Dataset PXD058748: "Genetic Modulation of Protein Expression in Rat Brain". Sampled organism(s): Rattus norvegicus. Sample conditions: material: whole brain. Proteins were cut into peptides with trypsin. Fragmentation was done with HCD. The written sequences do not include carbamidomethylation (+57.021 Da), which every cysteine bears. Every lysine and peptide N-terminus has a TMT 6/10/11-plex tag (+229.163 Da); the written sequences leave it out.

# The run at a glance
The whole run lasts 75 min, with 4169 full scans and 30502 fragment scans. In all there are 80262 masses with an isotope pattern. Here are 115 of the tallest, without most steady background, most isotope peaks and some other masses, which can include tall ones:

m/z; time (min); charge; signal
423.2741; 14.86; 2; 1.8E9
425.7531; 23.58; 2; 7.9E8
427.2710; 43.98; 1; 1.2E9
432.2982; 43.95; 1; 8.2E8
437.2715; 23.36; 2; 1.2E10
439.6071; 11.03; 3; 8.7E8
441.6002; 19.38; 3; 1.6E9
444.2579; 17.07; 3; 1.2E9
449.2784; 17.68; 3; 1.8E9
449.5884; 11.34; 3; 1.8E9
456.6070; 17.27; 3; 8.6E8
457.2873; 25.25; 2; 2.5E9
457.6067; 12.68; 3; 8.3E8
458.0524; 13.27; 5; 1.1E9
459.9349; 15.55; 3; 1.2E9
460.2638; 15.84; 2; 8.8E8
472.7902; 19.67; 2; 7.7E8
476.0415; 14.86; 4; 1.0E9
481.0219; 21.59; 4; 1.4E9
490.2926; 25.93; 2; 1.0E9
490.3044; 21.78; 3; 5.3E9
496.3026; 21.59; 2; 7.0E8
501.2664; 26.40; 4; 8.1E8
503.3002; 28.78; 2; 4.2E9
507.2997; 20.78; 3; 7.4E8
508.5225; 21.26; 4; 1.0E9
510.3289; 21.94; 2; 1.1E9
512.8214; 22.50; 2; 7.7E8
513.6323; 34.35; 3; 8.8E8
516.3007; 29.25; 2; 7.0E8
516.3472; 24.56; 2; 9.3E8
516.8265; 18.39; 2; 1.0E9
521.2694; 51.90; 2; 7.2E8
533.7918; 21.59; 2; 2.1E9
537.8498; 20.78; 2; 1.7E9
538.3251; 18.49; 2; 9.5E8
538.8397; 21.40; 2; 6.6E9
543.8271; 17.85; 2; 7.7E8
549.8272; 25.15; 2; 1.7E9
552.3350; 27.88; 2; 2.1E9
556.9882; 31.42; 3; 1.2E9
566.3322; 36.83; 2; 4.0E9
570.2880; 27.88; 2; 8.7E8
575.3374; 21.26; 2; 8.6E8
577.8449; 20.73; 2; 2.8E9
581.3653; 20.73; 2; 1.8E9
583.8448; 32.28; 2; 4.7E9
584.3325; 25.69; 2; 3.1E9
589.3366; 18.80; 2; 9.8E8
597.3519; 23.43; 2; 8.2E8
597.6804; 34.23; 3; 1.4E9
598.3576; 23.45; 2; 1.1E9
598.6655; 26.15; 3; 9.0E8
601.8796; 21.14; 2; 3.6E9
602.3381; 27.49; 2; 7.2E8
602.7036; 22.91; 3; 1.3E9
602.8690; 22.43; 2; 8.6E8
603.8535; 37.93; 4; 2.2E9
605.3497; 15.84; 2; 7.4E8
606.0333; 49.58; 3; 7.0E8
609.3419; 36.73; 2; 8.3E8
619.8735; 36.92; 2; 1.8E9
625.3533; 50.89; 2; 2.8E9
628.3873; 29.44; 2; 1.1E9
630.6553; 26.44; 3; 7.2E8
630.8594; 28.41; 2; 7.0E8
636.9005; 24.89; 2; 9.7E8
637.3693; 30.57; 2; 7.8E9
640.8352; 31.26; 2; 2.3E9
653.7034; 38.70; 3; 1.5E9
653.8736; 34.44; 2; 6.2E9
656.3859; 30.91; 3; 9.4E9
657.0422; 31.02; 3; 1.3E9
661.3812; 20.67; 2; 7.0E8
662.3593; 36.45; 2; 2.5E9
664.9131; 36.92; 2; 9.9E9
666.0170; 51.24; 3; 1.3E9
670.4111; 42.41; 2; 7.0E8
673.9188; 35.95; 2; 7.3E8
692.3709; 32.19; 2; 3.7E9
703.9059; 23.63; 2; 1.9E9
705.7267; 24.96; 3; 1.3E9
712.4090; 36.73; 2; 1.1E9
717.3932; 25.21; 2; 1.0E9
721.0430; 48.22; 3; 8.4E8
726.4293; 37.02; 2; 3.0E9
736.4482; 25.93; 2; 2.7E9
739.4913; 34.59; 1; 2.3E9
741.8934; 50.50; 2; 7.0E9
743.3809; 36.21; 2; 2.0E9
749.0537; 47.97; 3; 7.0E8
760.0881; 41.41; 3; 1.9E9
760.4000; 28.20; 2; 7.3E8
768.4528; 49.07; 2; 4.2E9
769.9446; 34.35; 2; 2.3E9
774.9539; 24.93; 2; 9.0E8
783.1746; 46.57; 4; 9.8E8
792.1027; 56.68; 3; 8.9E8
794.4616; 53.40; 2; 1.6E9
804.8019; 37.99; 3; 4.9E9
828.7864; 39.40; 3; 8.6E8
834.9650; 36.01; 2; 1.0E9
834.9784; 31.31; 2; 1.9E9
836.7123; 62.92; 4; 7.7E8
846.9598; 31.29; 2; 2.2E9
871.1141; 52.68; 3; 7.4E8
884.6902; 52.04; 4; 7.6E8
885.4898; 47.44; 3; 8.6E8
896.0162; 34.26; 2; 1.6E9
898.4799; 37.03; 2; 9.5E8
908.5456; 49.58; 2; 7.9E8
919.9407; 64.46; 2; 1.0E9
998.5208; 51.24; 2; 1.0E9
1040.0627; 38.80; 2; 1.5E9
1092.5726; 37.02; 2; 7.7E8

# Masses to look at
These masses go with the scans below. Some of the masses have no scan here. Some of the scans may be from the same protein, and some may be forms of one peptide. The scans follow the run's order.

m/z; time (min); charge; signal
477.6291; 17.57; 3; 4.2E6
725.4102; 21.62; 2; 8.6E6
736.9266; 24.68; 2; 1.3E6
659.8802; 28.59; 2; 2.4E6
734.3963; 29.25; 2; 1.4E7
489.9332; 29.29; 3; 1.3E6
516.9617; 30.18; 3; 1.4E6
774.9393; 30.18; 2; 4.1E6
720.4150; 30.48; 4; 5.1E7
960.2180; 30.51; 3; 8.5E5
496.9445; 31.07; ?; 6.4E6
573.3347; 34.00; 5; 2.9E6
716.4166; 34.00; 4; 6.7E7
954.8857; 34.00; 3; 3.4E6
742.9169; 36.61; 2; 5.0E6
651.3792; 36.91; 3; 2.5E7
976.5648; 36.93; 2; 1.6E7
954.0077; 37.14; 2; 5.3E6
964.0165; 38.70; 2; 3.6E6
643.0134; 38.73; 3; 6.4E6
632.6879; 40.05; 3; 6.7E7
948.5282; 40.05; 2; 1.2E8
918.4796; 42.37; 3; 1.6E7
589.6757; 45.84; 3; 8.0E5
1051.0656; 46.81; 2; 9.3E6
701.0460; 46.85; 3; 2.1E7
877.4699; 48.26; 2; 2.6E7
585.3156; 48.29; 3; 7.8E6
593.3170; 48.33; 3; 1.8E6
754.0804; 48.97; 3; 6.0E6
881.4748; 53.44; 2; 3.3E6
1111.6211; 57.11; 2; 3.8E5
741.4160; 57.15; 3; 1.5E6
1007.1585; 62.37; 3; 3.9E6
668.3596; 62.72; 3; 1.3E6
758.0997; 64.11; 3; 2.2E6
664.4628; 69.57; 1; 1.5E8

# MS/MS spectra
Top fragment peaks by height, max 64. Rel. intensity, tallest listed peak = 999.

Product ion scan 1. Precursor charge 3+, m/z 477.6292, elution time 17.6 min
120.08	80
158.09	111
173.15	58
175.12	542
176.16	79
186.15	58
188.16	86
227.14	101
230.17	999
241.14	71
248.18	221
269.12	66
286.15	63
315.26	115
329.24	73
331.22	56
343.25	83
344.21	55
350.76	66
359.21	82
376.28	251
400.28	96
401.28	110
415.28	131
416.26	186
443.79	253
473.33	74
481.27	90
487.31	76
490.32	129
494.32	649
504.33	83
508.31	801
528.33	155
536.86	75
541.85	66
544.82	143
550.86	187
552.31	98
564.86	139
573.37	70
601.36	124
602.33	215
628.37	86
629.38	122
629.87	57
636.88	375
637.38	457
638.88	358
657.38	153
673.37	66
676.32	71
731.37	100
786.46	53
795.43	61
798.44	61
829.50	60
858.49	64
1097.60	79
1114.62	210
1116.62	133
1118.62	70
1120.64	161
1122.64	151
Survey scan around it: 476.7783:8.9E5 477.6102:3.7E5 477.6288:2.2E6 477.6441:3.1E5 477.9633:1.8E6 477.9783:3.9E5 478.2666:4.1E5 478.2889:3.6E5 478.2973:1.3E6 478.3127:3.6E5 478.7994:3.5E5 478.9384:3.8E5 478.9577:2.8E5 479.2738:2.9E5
Ion assignments: 175.12 y1 +R, 416.26 y3 +LQ, 602.33 y5 +GE, 731.37 y6 +E, 544.82 y7++ +K, 343.25 b1 +I, 350.76 b2++ +K, 415.28 b3++ +E, 443.79 b4++ +G, 508.31 b5++ +E, 564.86 b6++ +L, 158.09 y1-NH3, 286.15 y2-NH3, 315.26 a1, 673.37 internal-KEGE, 230.17 intact tag
Top candidate: IKEGELQR
Conf.: 99%
Other contenders: none
Source protein: Janus kinase and microtubule-interacting protein 1 (Jakmip1, Q3SWS9)

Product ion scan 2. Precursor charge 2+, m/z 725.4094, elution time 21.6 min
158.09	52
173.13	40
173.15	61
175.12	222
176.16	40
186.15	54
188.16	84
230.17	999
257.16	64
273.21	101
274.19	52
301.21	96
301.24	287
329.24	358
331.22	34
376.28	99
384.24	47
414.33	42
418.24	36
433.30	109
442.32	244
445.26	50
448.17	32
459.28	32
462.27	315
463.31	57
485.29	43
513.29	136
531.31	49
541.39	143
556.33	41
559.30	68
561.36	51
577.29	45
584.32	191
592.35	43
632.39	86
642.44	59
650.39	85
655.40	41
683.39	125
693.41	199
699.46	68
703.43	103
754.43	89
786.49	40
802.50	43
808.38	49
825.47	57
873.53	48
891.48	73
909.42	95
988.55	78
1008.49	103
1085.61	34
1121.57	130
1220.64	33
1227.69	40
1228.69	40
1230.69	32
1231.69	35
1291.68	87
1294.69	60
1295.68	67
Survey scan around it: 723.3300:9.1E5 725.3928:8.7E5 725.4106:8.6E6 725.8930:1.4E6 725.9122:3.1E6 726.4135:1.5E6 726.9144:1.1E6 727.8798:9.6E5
Ion assignments: 175.12 y1 +R, 274.19 y2 +V, 462.27 y4 +ST, 577.29 y5 +D, 808.38 y8 +GSS, 909.42 y9 +T, 1008.49 y10 +V, 1121.57 y11 +I, 329.24 b1 +V, 442.32 b2 +I, 541.39 b3 +V, 642.44 b4 +T, 699.46 b5 +G, 786.49 b6 +S, 873.53 b7 +S, 988.55 b8 +D, 158.09 y1-NH3, 257.16 y2-NH3, 301.24 a1, 414.33 a2, 230.17 intact tag
Top candidate: VIVTGSSDSTVR
Conf.: 99%
Other contenders: none
Source protein: F-box and WD repeat domain containing 11 (Fbxw11, A0A8I6GIW9)

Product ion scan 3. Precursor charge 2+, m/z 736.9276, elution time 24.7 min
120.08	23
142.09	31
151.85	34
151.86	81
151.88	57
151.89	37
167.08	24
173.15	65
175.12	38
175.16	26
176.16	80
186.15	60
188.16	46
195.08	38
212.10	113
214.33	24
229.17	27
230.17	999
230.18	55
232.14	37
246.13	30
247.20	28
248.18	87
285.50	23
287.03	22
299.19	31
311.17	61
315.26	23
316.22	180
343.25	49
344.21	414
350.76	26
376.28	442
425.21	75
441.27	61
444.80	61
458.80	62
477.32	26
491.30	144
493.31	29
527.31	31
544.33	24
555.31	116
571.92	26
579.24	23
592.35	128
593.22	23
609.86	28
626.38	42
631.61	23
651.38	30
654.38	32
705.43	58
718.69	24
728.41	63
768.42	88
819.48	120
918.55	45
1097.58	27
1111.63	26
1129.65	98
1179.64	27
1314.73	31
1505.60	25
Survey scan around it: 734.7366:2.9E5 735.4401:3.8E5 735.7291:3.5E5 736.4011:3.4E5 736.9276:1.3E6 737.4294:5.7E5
Ion assignments: 376.28 y1 +K, 491.30 y2 +D, 592.35 y3 +T, 705.43 y4 +L, 819.48 y5 +N, 918.55 y6 +V, 1129.65 y8 +PN, 344.21 b1 +N, 441.27 b2 +P, 555.31 b3 +N, 654.38 b4 +V, 768.42 b5 +N, 1097.58 b8 +LTD, 1111.63 y8-H2O, 316.22 a1, 527.31 a3, 626.38 a4, 728.41 prec-NH3++, 212.10 internal-PN, 311.17 internal-PNV, 425.21 internal-PNVN, 230.17 intact tag
Top candidate: NPNVNLTDK
Conf.: 99%
Other contenders: none
Source protein: Kinase D-interacting substrate of 220 kDa (Kidins220, Q9EQG6)

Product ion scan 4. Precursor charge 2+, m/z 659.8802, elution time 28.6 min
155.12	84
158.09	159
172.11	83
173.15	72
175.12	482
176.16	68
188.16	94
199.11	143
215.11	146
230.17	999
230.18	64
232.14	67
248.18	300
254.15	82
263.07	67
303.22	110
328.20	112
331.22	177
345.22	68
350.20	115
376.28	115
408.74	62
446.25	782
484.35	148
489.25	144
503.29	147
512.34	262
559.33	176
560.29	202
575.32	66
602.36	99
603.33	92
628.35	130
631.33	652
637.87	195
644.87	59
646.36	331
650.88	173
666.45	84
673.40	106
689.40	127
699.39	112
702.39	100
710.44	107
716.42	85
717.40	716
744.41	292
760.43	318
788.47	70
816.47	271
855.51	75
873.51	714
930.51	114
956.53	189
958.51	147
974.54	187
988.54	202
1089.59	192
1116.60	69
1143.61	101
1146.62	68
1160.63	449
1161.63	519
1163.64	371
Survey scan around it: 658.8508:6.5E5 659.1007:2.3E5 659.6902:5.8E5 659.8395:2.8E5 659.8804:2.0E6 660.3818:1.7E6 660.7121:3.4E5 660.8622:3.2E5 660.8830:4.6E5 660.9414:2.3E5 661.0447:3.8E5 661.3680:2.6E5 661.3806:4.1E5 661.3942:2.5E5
Ion assignments: 175.12 y1 +R, 232.14 y2 +G, 345.22 y3 +I, 503.29 y5 +GT, 602.36 y6 +V, 673.40 y7 +A, 760.43 y8 +S, 873.51 y9 +I, 988.54 y10 +D, 331.22 b1 +T, 446.25 b2 +D, 559.33 b3 +I, 646.36 b4 +S, 717.40 b5 +A, 816.47 b6 +V, 974.54 b8 +GT, 158.09 y1-NH3, 215.11 y2-NH3, 328.20 y3-NH3, 855.51 y9-H2O, 628.35 b4-H2O, 699.39 b5-H2O, 956.53 b8-H2O, 303.22 a1, 689.40 a5, 788.47 a6, 650.88 prec-H2O++, 230.17 intact tag
Top candidate: TDISAVGTIGR
Conf.: 99%
Other contenders: none
Source protein: PH domain leucine-rich repeat protein phosphatase 1 (Phlpp1, Q9WTR8)

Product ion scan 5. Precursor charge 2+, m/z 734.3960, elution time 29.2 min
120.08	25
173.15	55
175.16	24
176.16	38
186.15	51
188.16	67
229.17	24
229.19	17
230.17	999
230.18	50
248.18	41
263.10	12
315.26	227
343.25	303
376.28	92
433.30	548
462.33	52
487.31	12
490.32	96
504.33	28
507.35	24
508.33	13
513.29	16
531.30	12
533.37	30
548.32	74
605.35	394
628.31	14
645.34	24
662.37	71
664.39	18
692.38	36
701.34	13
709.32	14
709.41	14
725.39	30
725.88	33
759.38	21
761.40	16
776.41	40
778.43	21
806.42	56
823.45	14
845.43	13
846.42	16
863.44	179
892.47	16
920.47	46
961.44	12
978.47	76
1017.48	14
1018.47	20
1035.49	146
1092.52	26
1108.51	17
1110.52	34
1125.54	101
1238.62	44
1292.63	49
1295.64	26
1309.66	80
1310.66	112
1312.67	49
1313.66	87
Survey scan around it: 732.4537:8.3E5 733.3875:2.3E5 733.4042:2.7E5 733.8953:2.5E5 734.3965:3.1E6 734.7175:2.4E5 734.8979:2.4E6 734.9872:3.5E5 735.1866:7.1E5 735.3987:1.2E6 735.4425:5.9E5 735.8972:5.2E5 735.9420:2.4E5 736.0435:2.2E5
Ion assignments: 376.28 y1 +K, 433.30 y2 +G, 548.32 y3 +D, 662.37 y4 +N, 776.41 y5 +N, 863.44 y6 +S, 978.47 y7 +D, 1125.54 y8 +F, 343.25 b1 +L, 490.32 b2 +F, 605.35 b3 +D, 692.38 b4 +S, 806.42 b5 +N, 920.47 b6 +N, 1035.49 b7 +D, 1092.52 b8 +G, 531.30 y3-NH3, 645.34 y4-NH3, 759.38 y5-NH3, 845.43 y6-H2O, 846.42 y6-NH3, 961.44 y7-NH3, 1108.51 y8-NH3, 1017.48 b7-H2O, 1018.47 b7-NH3, 315.26 a1, 462.33 a2, 664.39 a4, 778.43 a5, 892.47 a6, 725.39 prec-H2O++, 725.88 prec-NH3++, 263.10 internal-FD, 120.08 imm(F), 230.17 intact tag
Top candidate: LFDSNNDGK
Conf.: 99%
Other contenders: none
Source protein: Calbindin (Calb1, P07171)

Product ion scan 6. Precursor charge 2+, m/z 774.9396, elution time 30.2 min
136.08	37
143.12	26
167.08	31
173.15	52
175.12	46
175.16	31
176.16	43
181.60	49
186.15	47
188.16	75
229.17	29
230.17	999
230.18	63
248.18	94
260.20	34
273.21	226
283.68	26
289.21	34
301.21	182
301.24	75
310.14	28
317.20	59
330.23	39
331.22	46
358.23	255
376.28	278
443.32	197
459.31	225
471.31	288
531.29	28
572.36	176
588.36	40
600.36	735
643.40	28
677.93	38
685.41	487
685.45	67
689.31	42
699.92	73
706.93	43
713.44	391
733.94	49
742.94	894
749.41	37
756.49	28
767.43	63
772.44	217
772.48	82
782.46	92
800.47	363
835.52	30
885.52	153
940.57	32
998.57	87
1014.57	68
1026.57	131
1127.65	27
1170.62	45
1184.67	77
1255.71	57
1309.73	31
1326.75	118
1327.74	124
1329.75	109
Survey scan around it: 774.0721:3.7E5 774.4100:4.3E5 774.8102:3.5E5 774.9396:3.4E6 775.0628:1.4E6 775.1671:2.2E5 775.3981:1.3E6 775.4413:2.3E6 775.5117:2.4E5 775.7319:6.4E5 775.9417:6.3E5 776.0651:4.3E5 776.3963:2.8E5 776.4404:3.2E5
Ion assignments: 376.28 y1 +K, 749.41 y4 +PEM[Oxidation], 301.21 b1 +A, 358.23 b2 +G, 471.31 b3 +L, 600.36 b4 +E, 713.44 b5 +L, 800.47 b6 +S, 1026.57 b8 +PE, 459.31 y2-CH4SO, 588.36 y3-CH4SO, 685.41 y4-CH4SO, 772.44 y5-CH4SO, 885.52 y6-CH4SO, 1014.57 y7-CH4SO, 1127.65 y8-CH4SO, 1184.67 y9-CH4SO, 782.46 b6-H2O, 273.21 a1, 330.23 a2, 443.32 a3, 572.36 a4, 685.45 a5, 772.48 a6, 998.57 a8, 742.94 prec-CH4SO++, 230.17 intact tag
Top candidate: AGLELSPEM[Oxidation]K
Conf.: 99%
Other contenders: none
Source protein: Calbindin (Calb1, P07171)

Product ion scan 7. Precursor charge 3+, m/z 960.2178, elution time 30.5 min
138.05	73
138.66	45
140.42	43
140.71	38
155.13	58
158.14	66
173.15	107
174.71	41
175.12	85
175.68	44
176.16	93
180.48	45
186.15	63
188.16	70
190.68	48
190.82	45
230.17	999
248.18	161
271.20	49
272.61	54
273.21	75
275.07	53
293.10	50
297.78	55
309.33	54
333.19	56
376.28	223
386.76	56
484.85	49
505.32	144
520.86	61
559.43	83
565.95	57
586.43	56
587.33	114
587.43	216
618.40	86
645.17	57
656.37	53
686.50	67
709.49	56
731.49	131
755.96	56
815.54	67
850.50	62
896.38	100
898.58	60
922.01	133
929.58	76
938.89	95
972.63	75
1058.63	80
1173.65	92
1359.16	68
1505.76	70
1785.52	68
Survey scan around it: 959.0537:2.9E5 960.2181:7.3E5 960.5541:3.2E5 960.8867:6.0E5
Ion assignments: 376.28 y1 +K, 505.32 y2 +E, 618.40 y3 +L, 731.49 y4 +L, 972.63 y6 +QI, 587.43 b1 +K, 686.50 b2 +V, 815.54 b3 +E, 929.58 b4 +N, 1058.63 b5 +E, 1173.65 b6 +D, 587.33 b6++, 559.43 a1, 938.89 prec-CH4SO+++, 230.17 intact tag
Top candidate: KVENEDM[Oxidation]NKDQILLEK
Conf.: 99%
Other contenders: none
Source protein: Septin-2 (Septin2, Q91Y81)

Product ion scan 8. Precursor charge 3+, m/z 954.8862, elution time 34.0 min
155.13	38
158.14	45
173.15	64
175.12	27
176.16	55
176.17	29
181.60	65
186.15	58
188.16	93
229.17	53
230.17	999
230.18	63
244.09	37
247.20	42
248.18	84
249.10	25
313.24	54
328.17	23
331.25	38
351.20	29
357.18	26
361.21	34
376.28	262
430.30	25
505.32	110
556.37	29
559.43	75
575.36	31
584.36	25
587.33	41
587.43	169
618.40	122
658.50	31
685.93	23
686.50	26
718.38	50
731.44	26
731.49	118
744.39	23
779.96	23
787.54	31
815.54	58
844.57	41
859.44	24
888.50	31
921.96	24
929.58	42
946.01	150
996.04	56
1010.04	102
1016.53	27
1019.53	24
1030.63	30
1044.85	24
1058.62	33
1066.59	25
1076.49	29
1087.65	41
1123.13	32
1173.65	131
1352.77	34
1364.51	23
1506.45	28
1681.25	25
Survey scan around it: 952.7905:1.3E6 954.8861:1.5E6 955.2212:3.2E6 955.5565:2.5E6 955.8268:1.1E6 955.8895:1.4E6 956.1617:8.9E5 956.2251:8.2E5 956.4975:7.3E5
Against scan 7, the neutral mass is about 15.99 Da lighter. Recurring here: that scan's b4, b5, b6, b6++, y1, y2, y3 and y4.
Ion assignments: 376.28 y1 +K, 505.32 y2 +E, 618.40 y3 +L, 731.49 y4 +L, 844.57 y5 +I, 1087.65 y7 +DQ, 587.43 b1 +K, 686.50 b2 +V, 815.54 b3 +E, 929.58 b4 +N, 1058.62 b5 +E, 1173.65 b6 +D, 587.33 b6++, 888.50 b9++ +MNK, 946.01 b10++ +D, 1010.04 b11++ +Q, 1066.59 b12++ +I, 1123.13 b13++ +L, 559.43 a1, 658.50 a2, 787.54 a3, 1030.63 a5, 357.18 internal-DQI, 718.38 internal-DMNK, 230.17 intact tag
Top candidate: KVENEDMNKDQILLEK
Conf.: 99%
Other contenders: none
Source protein: Septin-2 (Septin2, Q91Y81)

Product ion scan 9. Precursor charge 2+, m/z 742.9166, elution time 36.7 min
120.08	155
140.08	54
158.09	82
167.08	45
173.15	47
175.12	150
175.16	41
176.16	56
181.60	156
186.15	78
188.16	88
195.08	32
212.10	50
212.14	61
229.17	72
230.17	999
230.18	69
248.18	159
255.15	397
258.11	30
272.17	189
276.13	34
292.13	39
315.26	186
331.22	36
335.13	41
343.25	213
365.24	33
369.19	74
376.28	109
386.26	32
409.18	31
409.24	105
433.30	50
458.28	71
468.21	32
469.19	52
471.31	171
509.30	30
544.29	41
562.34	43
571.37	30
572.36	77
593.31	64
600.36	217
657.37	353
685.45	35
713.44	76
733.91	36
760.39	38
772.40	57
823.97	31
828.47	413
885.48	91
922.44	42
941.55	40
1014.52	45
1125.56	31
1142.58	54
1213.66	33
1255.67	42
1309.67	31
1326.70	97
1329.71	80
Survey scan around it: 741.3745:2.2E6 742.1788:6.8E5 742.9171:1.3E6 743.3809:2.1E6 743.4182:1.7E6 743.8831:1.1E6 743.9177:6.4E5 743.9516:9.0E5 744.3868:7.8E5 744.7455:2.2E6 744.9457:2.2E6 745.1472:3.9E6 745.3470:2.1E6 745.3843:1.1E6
Ion assignments: 175.12 y1 +R, 272.17 y2 +P, 544.29 y5 +TGN, 657.37 y6 +L, 772.40 y7 +D, 885.48 y8 +L, 1014.52 y9 +E, 1142.58 y10 +Q, 343.25 b1 +L, 471.31 b2 +Q, 600.36 b3 +E, 713.44 b4 +L, 828.47 b5 +D, 941.55 b6 +L, 1213.66 b9 +TGN, 158.09 y1-NH3, 255.15 y2-NH3, 369.19 y3-NH3, 1125.56 y10-NH3, 315.26 a1, 572.36 a3, 685.45 a4, 733.91 prec-H2O++, 212.10 internal-NP, 258.11 internal-QE, 230.17 intact tag
Top candidate: LQELDLTGNPR
Conf.: 99%
Other contenders: none
Source protein: PH domain leucine-rich repeat protein phosphatase 1 (Phlpp1, Q9WTR8)

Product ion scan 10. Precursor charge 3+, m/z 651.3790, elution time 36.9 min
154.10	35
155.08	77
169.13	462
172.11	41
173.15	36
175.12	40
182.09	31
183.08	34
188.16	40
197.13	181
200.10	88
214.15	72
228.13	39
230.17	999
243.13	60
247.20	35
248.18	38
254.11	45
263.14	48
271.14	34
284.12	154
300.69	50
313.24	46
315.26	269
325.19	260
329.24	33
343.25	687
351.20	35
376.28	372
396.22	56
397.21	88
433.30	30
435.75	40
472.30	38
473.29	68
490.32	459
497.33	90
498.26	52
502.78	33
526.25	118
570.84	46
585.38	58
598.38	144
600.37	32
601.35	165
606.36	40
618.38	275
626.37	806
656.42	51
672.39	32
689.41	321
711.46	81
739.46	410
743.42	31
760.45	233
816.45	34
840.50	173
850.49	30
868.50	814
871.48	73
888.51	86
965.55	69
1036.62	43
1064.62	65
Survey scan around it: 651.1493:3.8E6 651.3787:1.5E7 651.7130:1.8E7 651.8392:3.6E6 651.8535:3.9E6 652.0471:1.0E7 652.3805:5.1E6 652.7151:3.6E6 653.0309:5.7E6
Ion assignments: 376.28 y1 +K, 490.32 y2 +N, 618.38 y3 +Q, 689.41 y4 +A, 760.45 y5 +A, 888.51 y6 +Q, 343.25 b1 +L, 497.33 b3 +PG, 626.37 b4 +E, 739.46 b5 +L, 868.50 b6 +E, 965.55 b7 +P, 1064.62 b8 +V, 473.29 y2-NH3, 600.37 y3-H2O, 601.35 y3-NH3, 672.39 y4-NH3, 743.42 y5-NH3, 871.48 y6-NH3, 850.49 b6-H2O, 315.26 a1, 598.38 a4, 711.46 a5, 840.50 a6, 1036.62 a8, 155.08 internal-PG, 169.13 internal-PV-CO, 172.11 internal-QA-CO, 197.13 internal-PV, 200.10 internal-QA, 228.13 internal-VQ, 243.13 internal-EL, 271.14 internal-QAA, 284.12 internal-PGE, 325.19 internal-PVQ, 396.22 internal-PVQA, 397.21 internal-PGEL, 526.25 internal-PGELE, 230.17 intact tag
Top candidate: LPGELEPVQAAQNK
Conf.: 99%
Other contenders: none
Source protein: Eukaryotic translation initiation factor 3 subunit G (Eif3g, Q5RK09)

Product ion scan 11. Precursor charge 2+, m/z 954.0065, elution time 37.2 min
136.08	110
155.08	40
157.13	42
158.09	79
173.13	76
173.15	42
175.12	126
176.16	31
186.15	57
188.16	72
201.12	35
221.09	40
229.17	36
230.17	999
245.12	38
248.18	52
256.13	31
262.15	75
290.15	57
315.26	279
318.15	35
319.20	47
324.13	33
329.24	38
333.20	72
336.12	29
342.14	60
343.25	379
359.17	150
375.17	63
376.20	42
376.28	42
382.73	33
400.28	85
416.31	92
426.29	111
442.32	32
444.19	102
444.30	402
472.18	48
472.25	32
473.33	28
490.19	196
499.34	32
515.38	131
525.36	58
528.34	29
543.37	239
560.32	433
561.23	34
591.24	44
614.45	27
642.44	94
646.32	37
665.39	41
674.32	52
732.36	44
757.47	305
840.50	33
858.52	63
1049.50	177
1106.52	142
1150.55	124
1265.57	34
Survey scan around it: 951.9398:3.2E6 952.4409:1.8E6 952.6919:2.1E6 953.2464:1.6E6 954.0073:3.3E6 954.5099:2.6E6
Ion assignments: 175.12 y1 +R, 262.15 y2 +S, 376.20 y3 +N, 560.32 y5 +AI, 732.36 y7 +GD, 1049.50 y10 +PGY, 1150.55 y11 +T, 1265.57 y12 +D, 343.25 b1 +L, 444.30 b2 +T, 543.37 b3 +V, 642.44 b4 +V, 757.47 b5 +D, 858.52 b6 +T, 158.09 y1-NH3, 245.12 y2-NH3, 359.17 y3-NH3, 472.25 y4-NH3, 674.32 y13-NH3++, 426.29 b2-H2O, 525.36 b3-H2O, 840.50 b6-H2O, 315.26 a1, 416.31 a2, 515.38 a3, 614.45 a4, 155.08 internal-PG, 173.13 internal-TV-CO, 201.12 internal-TV, 221.09 internal-GY, 256.13 internal-TPG, 318.15 internal-PGY, 336.12 internal-YGD, 375.17 internal-PGYG, 490.19 internal-PGYGD, 561.23 internal-PGYGDA, 136.08 imm(Y), 230.17 intact tag
Top candidate: LTVVDTPGYGDAINSR
Conf.: 99%
Other contenders: none
Source protein: Septin-2 (Septin2, Q91Y81)

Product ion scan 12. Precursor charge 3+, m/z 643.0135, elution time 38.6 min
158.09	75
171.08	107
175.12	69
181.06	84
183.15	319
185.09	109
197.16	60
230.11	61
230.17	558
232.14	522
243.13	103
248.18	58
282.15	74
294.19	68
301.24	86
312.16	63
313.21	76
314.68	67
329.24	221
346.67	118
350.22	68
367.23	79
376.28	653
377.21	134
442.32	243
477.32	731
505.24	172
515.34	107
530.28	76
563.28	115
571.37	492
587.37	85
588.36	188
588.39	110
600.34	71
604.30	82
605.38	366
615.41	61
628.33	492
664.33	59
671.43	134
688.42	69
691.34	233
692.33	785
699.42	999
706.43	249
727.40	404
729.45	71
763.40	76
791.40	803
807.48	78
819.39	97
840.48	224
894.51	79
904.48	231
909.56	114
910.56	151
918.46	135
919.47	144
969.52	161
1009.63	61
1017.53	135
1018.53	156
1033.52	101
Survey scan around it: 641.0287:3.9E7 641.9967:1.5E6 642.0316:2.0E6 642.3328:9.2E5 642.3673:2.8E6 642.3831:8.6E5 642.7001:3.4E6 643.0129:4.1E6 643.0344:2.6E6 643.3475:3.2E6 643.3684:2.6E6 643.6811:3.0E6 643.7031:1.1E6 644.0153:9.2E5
Ion assignments: 376.28 y1 +K, 477.32 y2 +T, 605.38 y3 +Q, 706.43 y4 +T, 807.48 y5 +T, 894.51 y6 +S, 377.21 b1 +M[Oxidation], 563.28 b2 +W, 692.33 b3 +E, 791.40 b4 +V, 904.48 b5 +L, 1033.52 b6 +E, 587.37 y3-H2O, 588.36 y3-NH3, 294.19 y3-H2O++, 688.42 y4-H2O, 628.33 b3-CH4SO, 727.40 b4-CH4SO, 840.48 b5-CH4SO, 969.52 b6-CH4SO, 664.33 a3, 763.40 a4, 230.17 intact tag
Top candidate: M[Oxidation]WEVLESTTQTK
Conf.: 99%
Other contenders: none
Source protein: Spectrin beta chain (Sptbn1, A6JQC5)

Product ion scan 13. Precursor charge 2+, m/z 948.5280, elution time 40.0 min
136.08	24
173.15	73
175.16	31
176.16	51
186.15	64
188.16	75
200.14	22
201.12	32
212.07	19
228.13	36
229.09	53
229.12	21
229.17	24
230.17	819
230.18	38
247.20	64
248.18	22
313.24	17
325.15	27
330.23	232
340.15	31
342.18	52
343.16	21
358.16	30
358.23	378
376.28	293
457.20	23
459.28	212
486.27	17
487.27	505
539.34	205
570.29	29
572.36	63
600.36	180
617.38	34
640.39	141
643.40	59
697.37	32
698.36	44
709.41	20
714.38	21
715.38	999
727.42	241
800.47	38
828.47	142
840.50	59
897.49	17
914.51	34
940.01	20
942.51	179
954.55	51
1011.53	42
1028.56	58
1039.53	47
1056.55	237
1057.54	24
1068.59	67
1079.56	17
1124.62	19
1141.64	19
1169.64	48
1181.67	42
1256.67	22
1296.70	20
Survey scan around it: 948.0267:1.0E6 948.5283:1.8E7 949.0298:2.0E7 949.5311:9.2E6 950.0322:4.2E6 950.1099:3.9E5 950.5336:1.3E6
Ion assignments: 376.28 y1 +K, 539.34 y2 +Y, 640.39 y3 +T, 727.42 y4 +S, 840.50 y5 +I, 954.55 y6 +N, 1068.59 y7 +N, 1181.67 y8 +I, 1296.70 y9 +D, 358.23 b1 +Q, 487.27 b2 +E, 600.36 b3 +L, 715.38 b4 +D, 828.47 b5 +I, 942.51 b6 +N, 1056.55 b7 +N, 1169.64 b8 +I, 1256.67 b9 +S, 709.41 y4-H2O, 697.37 b4-H2O, 698.36 b4-NH3, 1039.53 b7-NH3, 330.23 a1, 459.28 a2, 572.36 a3, 800.47 a5, 914.51 a6, 1028.56 a7, 1141.64 a8, 940.01 prec-NH3++, 200.14 internal-IN-CO, 201.12 internal-IS, 228.13 internal-IN, 229.09 internal-NN, 229.12 internal-LD, 340.15 internal-ELD-H2O, 342.18 internal-INN, 343.16 internal-DIN, 358.16 internal-ELD, 457.20 internal-DINN, 136.08 imm(Y), 230.17 intact tag
Top candidate: QELDINNISTYK
Conf.: 99%
Other contenders: none
Source protein: Calbindin (Calb1, P07171)

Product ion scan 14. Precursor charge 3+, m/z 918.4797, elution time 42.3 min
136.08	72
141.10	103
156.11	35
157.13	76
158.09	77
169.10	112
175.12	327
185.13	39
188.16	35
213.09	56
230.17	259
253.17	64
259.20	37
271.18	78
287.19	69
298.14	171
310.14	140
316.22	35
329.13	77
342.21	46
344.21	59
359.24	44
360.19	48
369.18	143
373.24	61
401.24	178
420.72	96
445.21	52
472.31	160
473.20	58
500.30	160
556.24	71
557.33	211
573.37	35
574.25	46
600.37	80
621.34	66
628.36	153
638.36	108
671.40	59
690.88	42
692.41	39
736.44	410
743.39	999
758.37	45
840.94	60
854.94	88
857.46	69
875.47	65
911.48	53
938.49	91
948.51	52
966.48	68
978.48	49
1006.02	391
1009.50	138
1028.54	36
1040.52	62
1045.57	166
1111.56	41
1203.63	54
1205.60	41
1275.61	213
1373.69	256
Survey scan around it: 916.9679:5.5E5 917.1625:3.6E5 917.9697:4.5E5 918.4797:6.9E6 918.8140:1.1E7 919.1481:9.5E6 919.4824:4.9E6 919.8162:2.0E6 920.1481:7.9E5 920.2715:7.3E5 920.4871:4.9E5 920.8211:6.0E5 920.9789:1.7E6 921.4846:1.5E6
Ion assignments: 175.12 y1 +R, 359.24 y3 +AL, 573.37 y5 +TL, 736.44 y6 +Y, 948.51 y8 +PD, 1045.57 y9 +P, 1205.60 y10 +C, 1373.69 y12 +PA, 857.46 y15++ +ALR, 1006.02 y18++ +PAE, 287.19 b1 +G, 344.21 b2 +G, 401.24 b3 +G, 500.30 b4 +V, 557.33 b5 +G, 628.36 b6 +A, 743.39 b7 +D, 911.48 b9 +PA, 1040.52 b10 +E, 1111.56 b11 +A, 690.88 b13++ +LR, 854.94 b16++ +PAC, 1009.50 b19++ +PPD, 158.09 y1-NH3, 271.18 y2-NH3, 342.21 y3-NH3, 1028.54 y9-NH3, 259.20 a1, 316.22 a2, 373.24 a3, 472.31 a4, 600.37 a6, 141.10 internal-PA-CO, 157.13 internal-AL-CO, 169.10 internal-PA, 185.13 internal-AL, 213.09 internal-DP, 298.14 internal-PAE, 310.14 internal-PPD, 329.13 internal-PAC, 369.18 internal-PAEA, 473.20 internal-PPDY, 574.25 internal-PPDYT, 638.36 internal-PAEALR, 136.08 imm(Y), 230.17 intact tag
Top candidate: GGGVGADPAEALRPACPPDYTLALR
Conf.: 99%
Other contenders: none
Source protein: Neuroligin-2 (Nlgn2, Q62888)

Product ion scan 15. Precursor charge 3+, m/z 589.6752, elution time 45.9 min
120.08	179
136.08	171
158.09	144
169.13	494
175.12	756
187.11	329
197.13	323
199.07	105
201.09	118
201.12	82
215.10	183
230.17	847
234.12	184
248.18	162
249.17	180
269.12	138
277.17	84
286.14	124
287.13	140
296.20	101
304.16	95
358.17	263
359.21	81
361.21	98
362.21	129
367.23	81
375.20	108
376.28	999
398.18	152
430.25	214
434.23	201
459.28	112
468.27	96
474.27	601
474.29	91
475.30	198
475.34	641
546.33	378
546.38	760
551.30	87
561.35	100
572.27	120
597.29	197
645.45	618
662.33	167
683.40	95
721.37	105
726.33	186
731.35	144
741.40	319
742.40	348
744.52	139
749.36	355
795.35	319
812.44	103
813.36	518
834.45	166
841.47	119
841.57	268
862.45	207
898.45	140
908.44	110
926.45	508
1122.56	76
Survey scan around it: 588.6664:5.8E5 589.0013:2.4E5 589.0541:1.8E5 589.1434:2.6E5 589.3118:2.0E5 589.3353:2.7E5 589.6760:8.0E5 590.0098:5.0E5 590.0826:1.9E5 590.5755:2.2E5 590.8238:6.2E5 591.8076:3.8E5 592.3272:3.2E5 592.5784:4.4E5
Ion assignments: 376.28 y1 +K, 475.34 y2 +V, 546.38 y3 +A, 645.45 y4 +V, 744.52 y5 +V, 841.57 y6 +P, 434.23 b2 +GM[Oxidation], 597.29 b3 +Y, 726.33 b4 +E, 813.36 b5 +S, 926.45 b6 +L, 1122.56 b8 +PV, 662.33 b4-CH4SO, 749.36 b5-CH4SO, 795.35 b5-H2O, 862.45 b6-CH4SO, 908.44 b6-H2O, 898.45 a6, 296.20 internal-PVV, 367.23 internal-PVVA, 136.08 imm(Y), 230.17 intact tag
Top candidate: GM[Oxidation]YESLPVVAVK
Conf.: 99%
Other contenders: none
Source protein: Alpha-1-inhibitor 3 (A1i3, P14046)

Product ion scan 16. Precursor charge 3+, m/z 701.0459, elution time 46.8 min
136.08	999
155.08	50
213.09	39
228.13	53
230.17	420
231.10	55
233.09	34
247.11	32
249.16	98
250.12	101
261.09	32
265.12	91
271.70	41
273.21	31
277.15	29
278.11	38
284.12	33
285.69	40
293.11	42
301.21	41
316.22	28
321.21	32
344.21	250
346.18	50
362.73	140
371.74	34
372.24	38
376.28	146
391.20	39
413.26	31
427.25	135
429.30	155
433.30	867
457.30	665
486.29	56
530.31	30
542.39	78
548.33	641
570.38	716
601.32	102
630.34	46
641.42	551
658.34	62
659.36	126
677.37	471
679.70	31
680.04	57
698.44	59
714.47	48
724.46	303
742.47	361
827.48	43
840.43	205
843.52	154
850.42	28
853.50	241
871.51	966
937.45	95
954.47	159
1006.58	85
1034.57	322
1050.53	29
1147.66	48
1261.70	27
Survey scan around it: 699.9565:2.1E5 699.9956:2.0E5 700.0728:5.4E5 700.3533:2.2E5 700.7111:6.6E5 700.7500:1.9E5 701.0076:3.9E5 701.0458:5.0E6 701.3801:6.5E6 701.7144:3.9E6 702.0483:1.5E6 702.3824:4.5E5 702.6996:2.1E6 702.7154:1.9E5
Ion assignments: 376.28 y1 +K, 433.30 y2 +G, 548.33 y3 +D, 677.37 y4 +E, 840.43 y5 +Y, 954.47 y6 +N, 344.21 b1 +N, 457.30 b2 +L, 570.38 b3 +I, 641.42 b4 +A, 742.47 b5 +T, 871.51 b6 +E, 1034.57 b7 +Y, 1147.66 b8 +L, 1261.70 b9 +N, 530.31 y3-H2O, 659.36 y4-H2O, 937.45 y6-NH3, 1050.53 y7-NH3, 724.46 b5-H2O, 853.50 b6-H2O, 316.22 a1, 429.30 a2, 542.39 a3, 714.47 a5, 843.52 a6, 1006.58 a7, 213.09 internal-TE-H2O, 228.13 internal-LN, 231.10 internal-TE, 249.16 internal-YL-CO, 250.12 internal-NY-CO, 265.12 internal-EY-CO, 277.15 internal-YL, 278.11 internal-NY, 293.11 internal-EY, 391.20 internal-YLN, 136.08 imm(Y), 230.17 intact tag
Top candidate: NLIATEYLNYEDGK
Conf.: 99%
Other contenders: none
Source protein: Methionine--tRNA ligase, cytoplasmic (Mars1, D3Z941)

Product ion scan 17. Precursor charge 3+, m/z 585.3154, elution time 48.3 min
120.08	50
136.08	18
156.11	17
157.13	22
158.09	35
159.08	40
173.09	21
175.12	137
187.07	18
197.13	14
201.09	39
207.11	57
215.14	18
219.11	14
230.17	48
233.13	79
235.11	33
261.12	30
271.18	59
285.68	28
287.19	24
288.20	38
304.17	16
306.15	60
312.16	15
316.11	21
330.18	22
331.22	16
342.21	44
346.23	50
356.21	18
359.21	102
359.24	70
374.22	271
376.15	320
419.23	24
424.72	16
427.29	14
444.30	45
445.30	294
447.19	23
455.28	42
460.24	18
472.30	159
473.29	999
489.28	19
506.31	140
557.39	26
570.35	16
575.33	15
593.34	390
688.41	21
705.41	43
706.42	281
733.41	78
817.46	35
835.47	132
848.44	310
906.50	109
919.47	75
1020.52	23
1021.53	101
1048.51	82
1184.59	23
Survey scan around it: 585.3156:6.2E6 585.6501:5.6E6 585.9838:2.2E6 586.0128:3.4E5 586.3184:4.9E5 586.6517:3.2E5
Ion assignments: 175.12 y1 +R, 288.20 y2 +L, 359.24 y3 +A, 506.31 y4 +F, 593.34 y5 +S, 706.42 y6 +L, 835.47 y7 +E, 906.50 y8 +A, 1021.53 y9 +D, 1184.59 y10 +Y, 287.19 b1 +G, 374.22 b2 +S, 473.29 b3 +V, 570.35 b4 +P, 733.41 b5 +Y, 848.44 b6 +D, 919.47 b7 +A, 1048.51 b8 +E, 158.09 y1-NH3, 271.18 y2-NH3, 342.21 y3-NH3, 489.28 y4-NH3, 575.33 y5-H2O, 688.41 y6-H2O, 817.46 y7-H2O, 356.21 b2-H2O, 455.28 b3-H2O, 346.23 a2, 445.30 a3, 705.41 a5, 1020.52 a8, 159.08 internal-DA-CO, 173.09 internal-AE-CO, 187.07 internal-DA, 197.13 internal-VP, 201.09 internal-AE, 207.11 internal-SF-CO, 219.11 internal-FA, 233.13 internal-PY-CO, 235.11 internal-SF, 261.12 internal-PY, 306.15 internal-SFA, 316.11 internal-DAE, 376.15 internal-PYD, 419.23 internal-LSFA, 447.19 internal-PYDA, 120.08 imm(F), 136.08 imm(Y), 230.17 intact tag
Top candidate: GSVPYDAELSFALR
Conf.: 99%
Other contenders: none
Source protein: Alpha-1-syntrophin (Snta1, A0A8J8Y1B9)

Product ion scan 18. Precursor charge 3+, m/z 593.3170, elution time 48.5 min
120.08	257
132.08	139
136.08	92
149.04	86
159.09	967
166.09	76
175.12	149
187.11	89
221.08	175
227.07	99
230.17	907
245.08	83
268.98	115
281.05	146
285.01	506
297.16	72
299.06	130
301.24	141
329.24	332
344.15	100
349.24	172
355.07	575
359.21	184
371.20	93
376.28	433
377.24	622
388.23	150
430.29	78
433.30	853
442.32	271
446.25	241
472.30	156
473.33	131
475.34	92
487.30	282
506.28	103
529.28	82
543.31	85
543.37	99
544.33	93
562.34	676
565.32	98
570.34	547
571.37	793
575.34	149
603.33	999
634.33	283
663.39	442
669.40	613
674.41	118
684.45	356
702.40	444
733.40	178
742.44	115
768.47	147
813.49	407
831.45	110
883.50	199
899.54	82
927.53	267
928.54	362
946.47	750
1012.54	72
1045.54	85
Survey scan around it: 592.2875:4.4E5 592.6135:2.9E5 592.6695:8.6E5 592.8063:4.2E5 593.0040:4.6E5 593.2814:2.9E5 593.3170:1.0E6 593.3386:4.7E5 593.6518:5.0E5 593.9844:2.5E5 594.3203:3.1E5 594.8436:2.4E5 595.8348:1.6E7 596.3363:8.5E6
Ion assignments: 175.12 y1 +R, 388.23 y3 +NV, 487.30 y4 +V, 634.33 y5 +M[Oxidation], 733.40 y6 +V, 377.24 b1 +F, 603.33 b3 +PE, 702.40 b4 +V, 831.45 b5 +E, 946.47 b6 +D, 1045.54 b7 +V, 371.20 y3-NH3, 570.34 y5-CH4SO, 669.40 y6-CH4SO, 768.47 y7-CH4SO, 883.50 y8-CH4SO, 1012.54 y9-CH4SO, 349.24 a1, 575.34 a3, 674.41 a4, 344.15 internal-VED, 120.08 imm(F), 230.17 intact tag
Top candidate: FPEVEDVVM[Oxidation]VNVR
Conf.: 99%
Other contenders: none
Source protein: Eukaryotic translation initiation factor 2 subunit 1 (Eif2s1, P68101)

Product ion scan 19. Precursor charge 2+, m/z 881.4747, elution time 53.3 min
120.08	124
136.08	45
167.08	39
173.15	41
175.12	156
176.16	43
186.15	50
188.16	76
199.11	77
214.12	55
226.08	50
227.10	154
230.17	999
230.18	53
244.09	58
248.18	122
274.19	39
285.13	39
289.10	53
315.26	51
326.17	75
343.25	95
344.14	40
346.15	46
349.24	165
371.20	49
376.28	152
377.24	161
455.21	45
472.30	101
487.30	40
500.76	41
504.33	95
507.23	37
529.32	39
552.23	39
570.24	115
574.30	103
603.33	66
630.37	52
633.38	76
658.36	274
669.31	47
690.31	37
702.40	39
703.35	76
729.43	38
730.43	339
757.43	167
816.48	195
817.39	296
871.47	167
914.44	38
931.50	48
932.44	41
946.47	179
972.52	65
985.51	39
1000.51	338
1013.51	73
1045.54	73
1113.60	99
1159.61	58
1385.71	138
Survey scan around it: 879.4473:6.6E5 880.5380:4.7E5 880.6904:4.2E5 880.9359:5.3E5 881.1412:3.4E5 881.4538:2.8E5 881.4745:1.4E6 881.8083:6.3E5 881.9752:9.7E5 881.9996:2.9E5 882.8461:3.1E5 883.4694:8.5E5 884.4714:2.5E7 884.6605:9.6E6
Against scan 18, this peptide measures about 15.99 Da lighter. The peaks in common include scan 18's b1, b3, b4, b6, b7 and y1.
Ion assignments: 175.12 y1 +R, 274.19 y2 +V, 816.48 y7, 931.50 y8 +D, 1159.61 y10 +VE, 1385.71 y12 +PE, 377.24 b1 +F, 603.33 b3 +PE, 702.40 b4 +V, 946.47 b6 +ED, 1045.54 b7 +V, 371.20 y3-NH3, 349.24 a1, 326.17 internal-PEV, 344.14 internal-VED, 455.21 internal-PEVE, 570.24 internal-PEVED, 669.31 internal-PEVEDV, 120.08 imm(F), 230.17 intact tag
Top candidate: FPEVEDVVMVNVR
Conf.: 99%
Other contenders: none
Source protein: Eukaryotic translation initiation factor 2 subunit 1 (Eif2s1, P68101)
Likely interfering peptide: IEGEVNEILFCQLHPEQK/3 at m/z 881.14, with 376.28 y1, 472.30 b2, 504.33 y2, 529.32 b3, 633.38 y3, 658.36 b4, 730.43 y4, 757.43 b5, 871.47 b6, 1000.51 b7, 1113.60 b8

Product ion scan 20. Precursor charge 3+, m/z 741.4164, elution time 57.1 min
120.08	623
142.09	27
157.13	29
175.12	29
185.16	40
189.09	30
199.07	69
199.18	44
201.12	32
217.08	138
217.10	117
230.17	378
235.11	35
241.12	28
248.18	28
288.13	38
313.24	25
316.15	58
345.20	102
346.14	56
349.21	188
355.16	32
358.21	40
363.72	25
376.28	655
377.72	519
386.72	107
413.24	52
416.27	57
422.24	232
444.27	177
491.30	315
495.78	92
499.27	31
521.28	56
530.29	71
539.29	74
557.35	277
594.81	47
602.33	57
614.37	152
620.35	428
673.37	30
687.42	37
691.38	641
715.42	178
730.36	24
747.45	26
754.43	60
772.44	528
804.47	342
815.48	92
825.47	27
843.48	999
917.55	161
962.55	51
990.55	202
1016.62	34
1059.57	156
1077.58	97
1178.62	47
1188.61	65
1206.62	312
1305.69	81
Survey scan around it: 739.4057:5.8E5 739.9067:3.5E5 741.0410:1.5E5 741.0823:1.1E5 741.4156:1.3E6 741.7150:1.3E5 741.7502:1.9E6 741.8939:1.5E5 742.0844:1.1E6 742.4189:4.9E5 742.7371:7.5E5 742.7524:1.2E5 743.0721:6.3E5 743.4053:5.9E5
Ion assignments: 376.28 y1 +K, 491.30 y2 +D, 620.35 y3 +E, 691.38 y4 +A, 804.47 y5 +L, 917.55 y6 +I, 1016.62 y7 +V, 345.20 b1 +D, 444.27 b2 +V, 557.35 b3 +L, 614.37 b4 +G, 715.42 b5 +T, 772.44 b6 +G, 843.48 b7 +A, 990.55 b8 +F, 1077.58 b9 +S, 1206.62 b10 +E, 1305.69 b11 +V, 602.33 y3-H2O, 673.37 y4-H2O, 825.47 b7-H2O, 1059.57 b9-H2O, 1188.61 b10-H2O, 416.27 a2, 687.42 a5, 815.48 a7, 962.55 a8, 1178.62 a10, 189.09 internal-SE-CO, 199.07 internal-SE-H2O, 217.08 internal-SE, 217.10 internal-FS-H2O, 235.11 internal-FS, 316.15 internal-SEV, 120.08 imm(F), 230.17 intact tag
Top candidate: DVLGTGAFSEVILAEDK
Conf.: 99%
Other contenders: none
Source protein: Calcium/calmodulin-dependent protein kinase type 1 (Camk1, Q63450)

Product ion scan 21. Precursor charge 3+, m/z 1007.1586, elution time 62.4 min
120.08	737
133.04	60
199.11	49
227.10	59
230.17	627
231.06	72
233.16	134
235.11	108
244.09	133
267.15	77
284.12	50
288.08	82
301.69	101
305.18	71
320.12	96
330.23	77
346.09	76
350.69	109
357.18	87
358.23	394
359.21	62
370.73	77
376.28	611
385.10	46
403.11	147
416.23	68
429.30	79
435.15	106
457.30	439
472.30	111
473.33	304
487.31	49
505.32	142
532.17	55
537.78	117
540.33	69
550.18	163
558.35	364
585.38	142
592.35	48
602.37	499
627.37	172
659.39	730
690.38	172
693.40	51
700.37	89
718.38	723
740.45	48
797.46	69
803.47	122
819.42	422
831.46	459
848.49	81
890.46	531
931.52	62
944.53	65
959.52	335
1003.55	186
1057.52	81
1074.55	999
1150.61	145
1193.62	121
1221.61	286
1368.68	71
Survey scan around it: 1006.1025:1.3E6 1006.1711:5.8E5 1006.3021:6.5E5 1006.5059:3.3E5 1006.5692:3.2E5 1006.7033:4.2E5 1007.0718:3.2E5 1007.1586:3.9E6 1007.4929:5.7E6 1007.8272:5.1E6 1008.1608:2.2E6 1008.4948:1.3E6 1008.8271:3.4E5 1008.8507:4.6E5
Ion assignments: 376.28 y1 +K, 505.32 y2 +E, 602.37 y3 +P, 301.69 y3++, 659.39 y4 +G, 819.42 y5 +C, 890.46 y6 +A, 1003.55 y7 +I, 1150.61 y8 +F, 358.23 b1 +Q, 457.30 b2 +V, 558.35 b3 +T, 718.38 b4 +C, 831.46 b5 +L, 959.52 b6 +Q, 1074.55 b7 +D, 1221.61 b8 +F, 1368.68 b9 +F, 487.31 y2-H2O, 540.33 b3-H2O, 700.37 b4-H2O, 1057.52 b7-NH3, 330.23 a1, 429.30 a2, 690.38 a4, 803.47 a5, 931.52 a6, 1193.62 a8, 199.11 internal-PE-CO, 227.10 internal-PE, 231.06 internal-DD, 244.09 internal-QD, 284.12 internal-GPE, 288.08 internal-GDD, 320.12 internal-FGD, 346.09 internal-DDD, 357.18 internal-LQD, 403.11 internal-GDDD, 435.15 internal-FGDD, 120.08 imm(F), 133.04 imm(C(cam)), 230.17 intact tag
Top candidate: QVTCLQDFFGDDDVFIACGPEK
Conf.: 99%
Other contenders: none
Source protein: Serine/threonine-protein kinase DCLK2 (Dclk2, Q5MPA9)

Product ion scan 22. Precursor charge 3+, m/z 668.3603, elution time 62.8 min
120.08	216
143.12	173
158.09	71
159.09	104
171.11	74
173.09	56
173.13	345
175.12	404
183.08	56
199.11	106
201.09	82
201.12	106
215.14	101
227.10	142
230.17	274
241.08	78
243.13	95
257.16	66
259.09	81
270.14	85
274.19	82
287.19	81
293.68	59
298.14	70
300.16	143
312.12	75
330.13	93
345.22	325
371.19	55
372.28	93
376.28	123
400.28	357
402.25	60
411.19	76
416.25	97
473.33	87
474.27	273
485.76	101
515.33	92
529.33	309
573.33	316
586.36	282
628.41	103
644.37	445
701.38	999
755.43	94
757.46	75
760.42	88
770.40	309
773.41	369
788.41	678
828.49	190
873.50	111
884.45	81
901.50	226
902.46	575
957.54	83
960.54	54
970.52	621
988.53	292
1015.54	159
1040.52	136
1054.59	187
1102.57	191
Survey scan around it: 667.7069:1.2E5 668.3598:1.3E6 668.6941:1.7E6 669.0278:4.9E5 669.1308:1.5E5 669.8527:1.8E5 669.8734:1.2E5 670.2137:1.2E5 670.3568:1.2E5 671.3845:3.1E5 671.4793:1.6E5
Ion assignments: 175.12 y1 +R, 274.19 y2 +V, 345.22 y3 +A, 474.27 y4 +E, 573.33 y5 +V, 644.37 y6 +A, 773.41 y7 +E, 902.46 y8 +E, 1015.54 y9 +I, 1102.57 y10 +S, 287.19 b1 +G, 400.28 b2 +L, 586.36 b3 +W, 701.38 b4 +D, 788.41 b5 +S, 901.50 b6 +L, 988.53 b7 +S, 158.09 y1-NH3, 257.16 y2-NH3, 884.45 y8-H2O, 770.40 b5-H2O, 970.52 b7-H2O, 372.28 a2, 760.42 a5, 873.50 a6, 960.54 a7, 143.12 internal-AV-CO, 171.11 internal-AV, 173.09 internal-EA-CO, 173.13 internal-SL-CO, 183.08 internal-EA-H2O, 201.09 internal-EA, 201.12 internal-SL, 215.14 internal-IE-CO, 241.08 internal-EE-H2O, 243.13 internal-IE, 259.09 internal-EE, 300.16 internal-EAV, 312.12 internal-EEA-H2O, 330.13 internal-EEA, 371.19 internal-AVEA, 159.09 imm(W), 230.17 intact tag
Top candidate: GLWDSLSIEEAVEAVR
Conf.: 99%
Other contenders: none
Source protein: PH domain leucine-rich repeat protein phosphatase 1 (Phlpp1, Q9WTR8)

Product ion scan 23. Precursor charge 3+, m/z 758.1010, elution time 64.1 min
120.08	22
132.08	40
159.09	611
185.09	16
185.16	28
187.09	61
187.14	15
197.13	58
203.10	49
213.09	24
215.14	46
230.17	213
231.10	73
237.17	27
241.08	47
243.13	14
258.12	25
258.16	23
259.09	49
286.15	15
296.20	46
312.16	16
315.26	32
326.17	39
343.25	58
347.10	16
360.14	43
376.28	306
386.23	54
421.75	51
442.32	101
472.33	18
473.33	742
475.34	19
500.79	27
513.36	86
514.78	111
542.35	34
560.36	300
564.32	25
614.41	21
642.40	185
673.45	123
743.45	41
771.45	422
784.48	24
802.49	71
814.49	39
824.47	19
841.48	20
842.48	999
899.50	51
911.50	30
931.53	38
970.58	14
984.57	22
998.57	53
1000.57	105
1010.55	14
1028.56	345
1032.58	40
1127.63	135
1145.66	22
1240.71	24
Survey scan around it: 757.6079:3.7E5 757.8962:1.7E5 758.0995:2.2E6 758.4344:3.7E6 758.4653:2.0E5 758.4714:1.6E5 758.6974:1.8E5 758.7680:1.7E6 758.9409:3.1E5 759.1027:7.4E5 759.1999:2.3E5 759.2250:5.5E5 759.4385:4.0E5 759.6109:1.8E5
Ion assignments: 376.28 y1 +K, 473.33 y2 +P, 237.17 y2++, 560.36 y3 +S, 673.45 y4 +L, 802.49 y5 +E, 931.53 y6 +E, 1032.58 y7 +T, 1145.66 y8 +L, 343.25 b1 +L, 442.32 b2 +V, 513.36 b3 +A, 642.40 b4 +E, 771.45 b5 +E, 842.48 b6 +A, 1028.56 b7 +W, 1127.63 b8 +V, 1240.71 b9 +L, 542.35 y3-H2O, 784.48 y5-H2O, 824.47 b6-H2O, 1010.55 b7-H2O, 315.26 a1, 614.41 a4, 743.45 a5, 814.49 a6, 1000.57 a7, 185.09 internal-SP, 187.14 internal-LT-CO, 197.13 internal-LT-H2O, 203.10 internal-TE-CO, 213.09 internal-TE-H2O, 215.14 internal-LT, 231.10 internal-TE, 241.08 internal-EE-H2O, 243.13 internal-EL, 258.12 internal-AW, 258.16 internal-WV-CO, 259.09 internal-EE, 286.15 internal-WV, 360.14 internal-TEE, 159.09 imm(W), 230.17 intact tag
Top candidate: LVAEEAWVLTEELSPK
Conf.: 99%
Other contenders: none
Source protein: BAI1-associated protein 3 (Baiap3, A0ABK0LCH6)

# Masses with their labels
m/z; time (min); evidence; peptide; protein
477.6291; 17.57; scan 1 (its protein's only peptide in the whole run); IKEGELQR; Jakmip1 (rests on one peptide)
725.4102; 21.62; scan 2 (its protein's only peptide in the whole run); VIVTGSSDSTVR; Fbxw11 (rests on one peptide)
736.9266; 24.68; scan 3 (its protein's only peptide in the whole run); NPNVNLTDK; Kidins220 (rests on one peptide)
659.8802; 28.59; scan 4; TDISAVGTIGR; Phlpp1
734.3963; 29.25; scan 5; LFDSNNDGK; Calb1
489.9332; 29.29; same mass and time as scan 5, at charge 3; LFDSNNDGK; Calb1
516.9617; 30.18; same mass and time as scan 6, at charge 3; AGLELSPEM[Oxidation]K; Calb1
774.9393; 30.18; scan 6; AGLELSPEM[Oxidation]K; Calb1
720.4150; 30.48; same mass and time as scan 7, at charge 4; KVENEDM[Oxidation]NKDQILLEK; Septin2
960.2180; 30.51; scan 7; KVENEDM[Oxidation]NKDQILLEK; Septin2
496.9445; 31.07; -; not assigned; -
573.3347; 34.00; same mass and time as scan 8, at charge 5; KVENEDMNKDQILLEK; Septin2
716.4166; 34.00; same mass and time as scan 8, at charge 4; KVENEDMNKDQILLEK; Septin2
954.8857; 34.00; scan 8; KVENEDMNKDQILLEK; Septin2
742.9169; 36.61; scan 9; LQELDLTGNPR; Phlpp1
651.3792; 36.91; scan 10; LPGELEPVQAAQNK; Eif3g
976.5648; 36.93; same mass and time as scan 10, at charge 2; LPGELEPVQAAQNK; Eif3g
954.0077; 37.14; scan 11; LTVVDTPGYGDAINSR; Septin2
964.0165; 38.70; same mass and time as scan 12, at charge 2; M[Oxidation]WEVLESTTQTK; Sptbn1
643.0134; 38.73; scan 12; M[Oxidation]WEVLESTTQTK; Sptbn1
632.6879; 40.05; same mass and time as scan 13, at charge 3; QELDINNISTYK; Calb1
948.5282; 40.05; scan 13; QELDINNISTYK; Calb1
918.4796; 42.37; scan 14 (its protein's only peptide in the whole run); GGGVGADPAEALRPACPPDYTLALR; Nlgn2 (rests on one peptide)
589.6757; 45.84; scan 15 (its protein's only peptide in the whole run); GM[Oxidation]YESLPVVAVK; A1i3 (rests on one peptide)
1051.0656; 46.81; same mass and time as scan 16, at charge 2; NLIATEYLNYEDGK; Mars1
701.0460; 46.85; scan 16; NLIATEYLNYEDGK; Mars1
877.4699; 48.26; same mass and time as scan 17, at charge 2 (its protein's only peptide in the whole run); GSVPYDAELSFALR; Snta1 (rests on one peptide)
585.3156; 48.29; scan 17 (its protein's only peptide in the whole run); GSVPYDAELSFALR; Snta1 (rests on one peptide)
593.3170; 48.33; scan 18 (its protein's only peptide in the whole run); FPEVEDVVM[Oxidation]VNVR; Eif2s1 (rests on one peptide)
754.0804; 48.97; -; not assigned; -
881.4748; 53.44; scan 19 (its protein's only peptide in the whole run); FPEVEDVVMVNVR; Eif2s1 (rests on one peptide)
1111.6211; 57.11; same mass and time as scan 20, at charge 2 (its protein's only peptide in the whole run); DVLGTGAFSEVILAEDK; Camk1 (rests on one peptide)
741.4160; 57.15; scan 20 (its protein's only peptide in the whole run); DVLGTGAFSEVILAEDK; Camk1 (rests on one peptide)
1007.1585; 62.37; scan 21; QVTCLQDFFGDDDVFIACGPEK; Dclk2
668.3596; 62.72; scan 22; GLWDSLSIEEAVEAVR; Phlpp1
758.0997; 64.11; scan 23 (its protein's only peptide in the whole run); LVAEEAWVLTEELSPK; Baiap3 (rests on one peptide)
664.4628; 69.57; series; likely a PEG-type polymer or detergent, one of a series 44.026 Da apart in neutral mass; -

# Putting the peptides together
- Scans 4, 9 and 22: 3 peptides of PH domain leucine-rich repeat protein phosphatase 1 (Phlpp1, Q9WTR8). These scans cover residues 1093-1103, 1338-1353 and 1573-1583 of its 1696 residues.
- Scans 5, 6 and 13: 3 peptides of Calbindin (Calb1, P07171). These scans cover residues 50-59, 153-161 and 224-235 of its 261 residues.
- Scans 7, 8 and 11: 2 peptides of Septin-2 (Septin2, Q91Y81). These scans cover residues 97-112 and 310-325 of its 361 residues.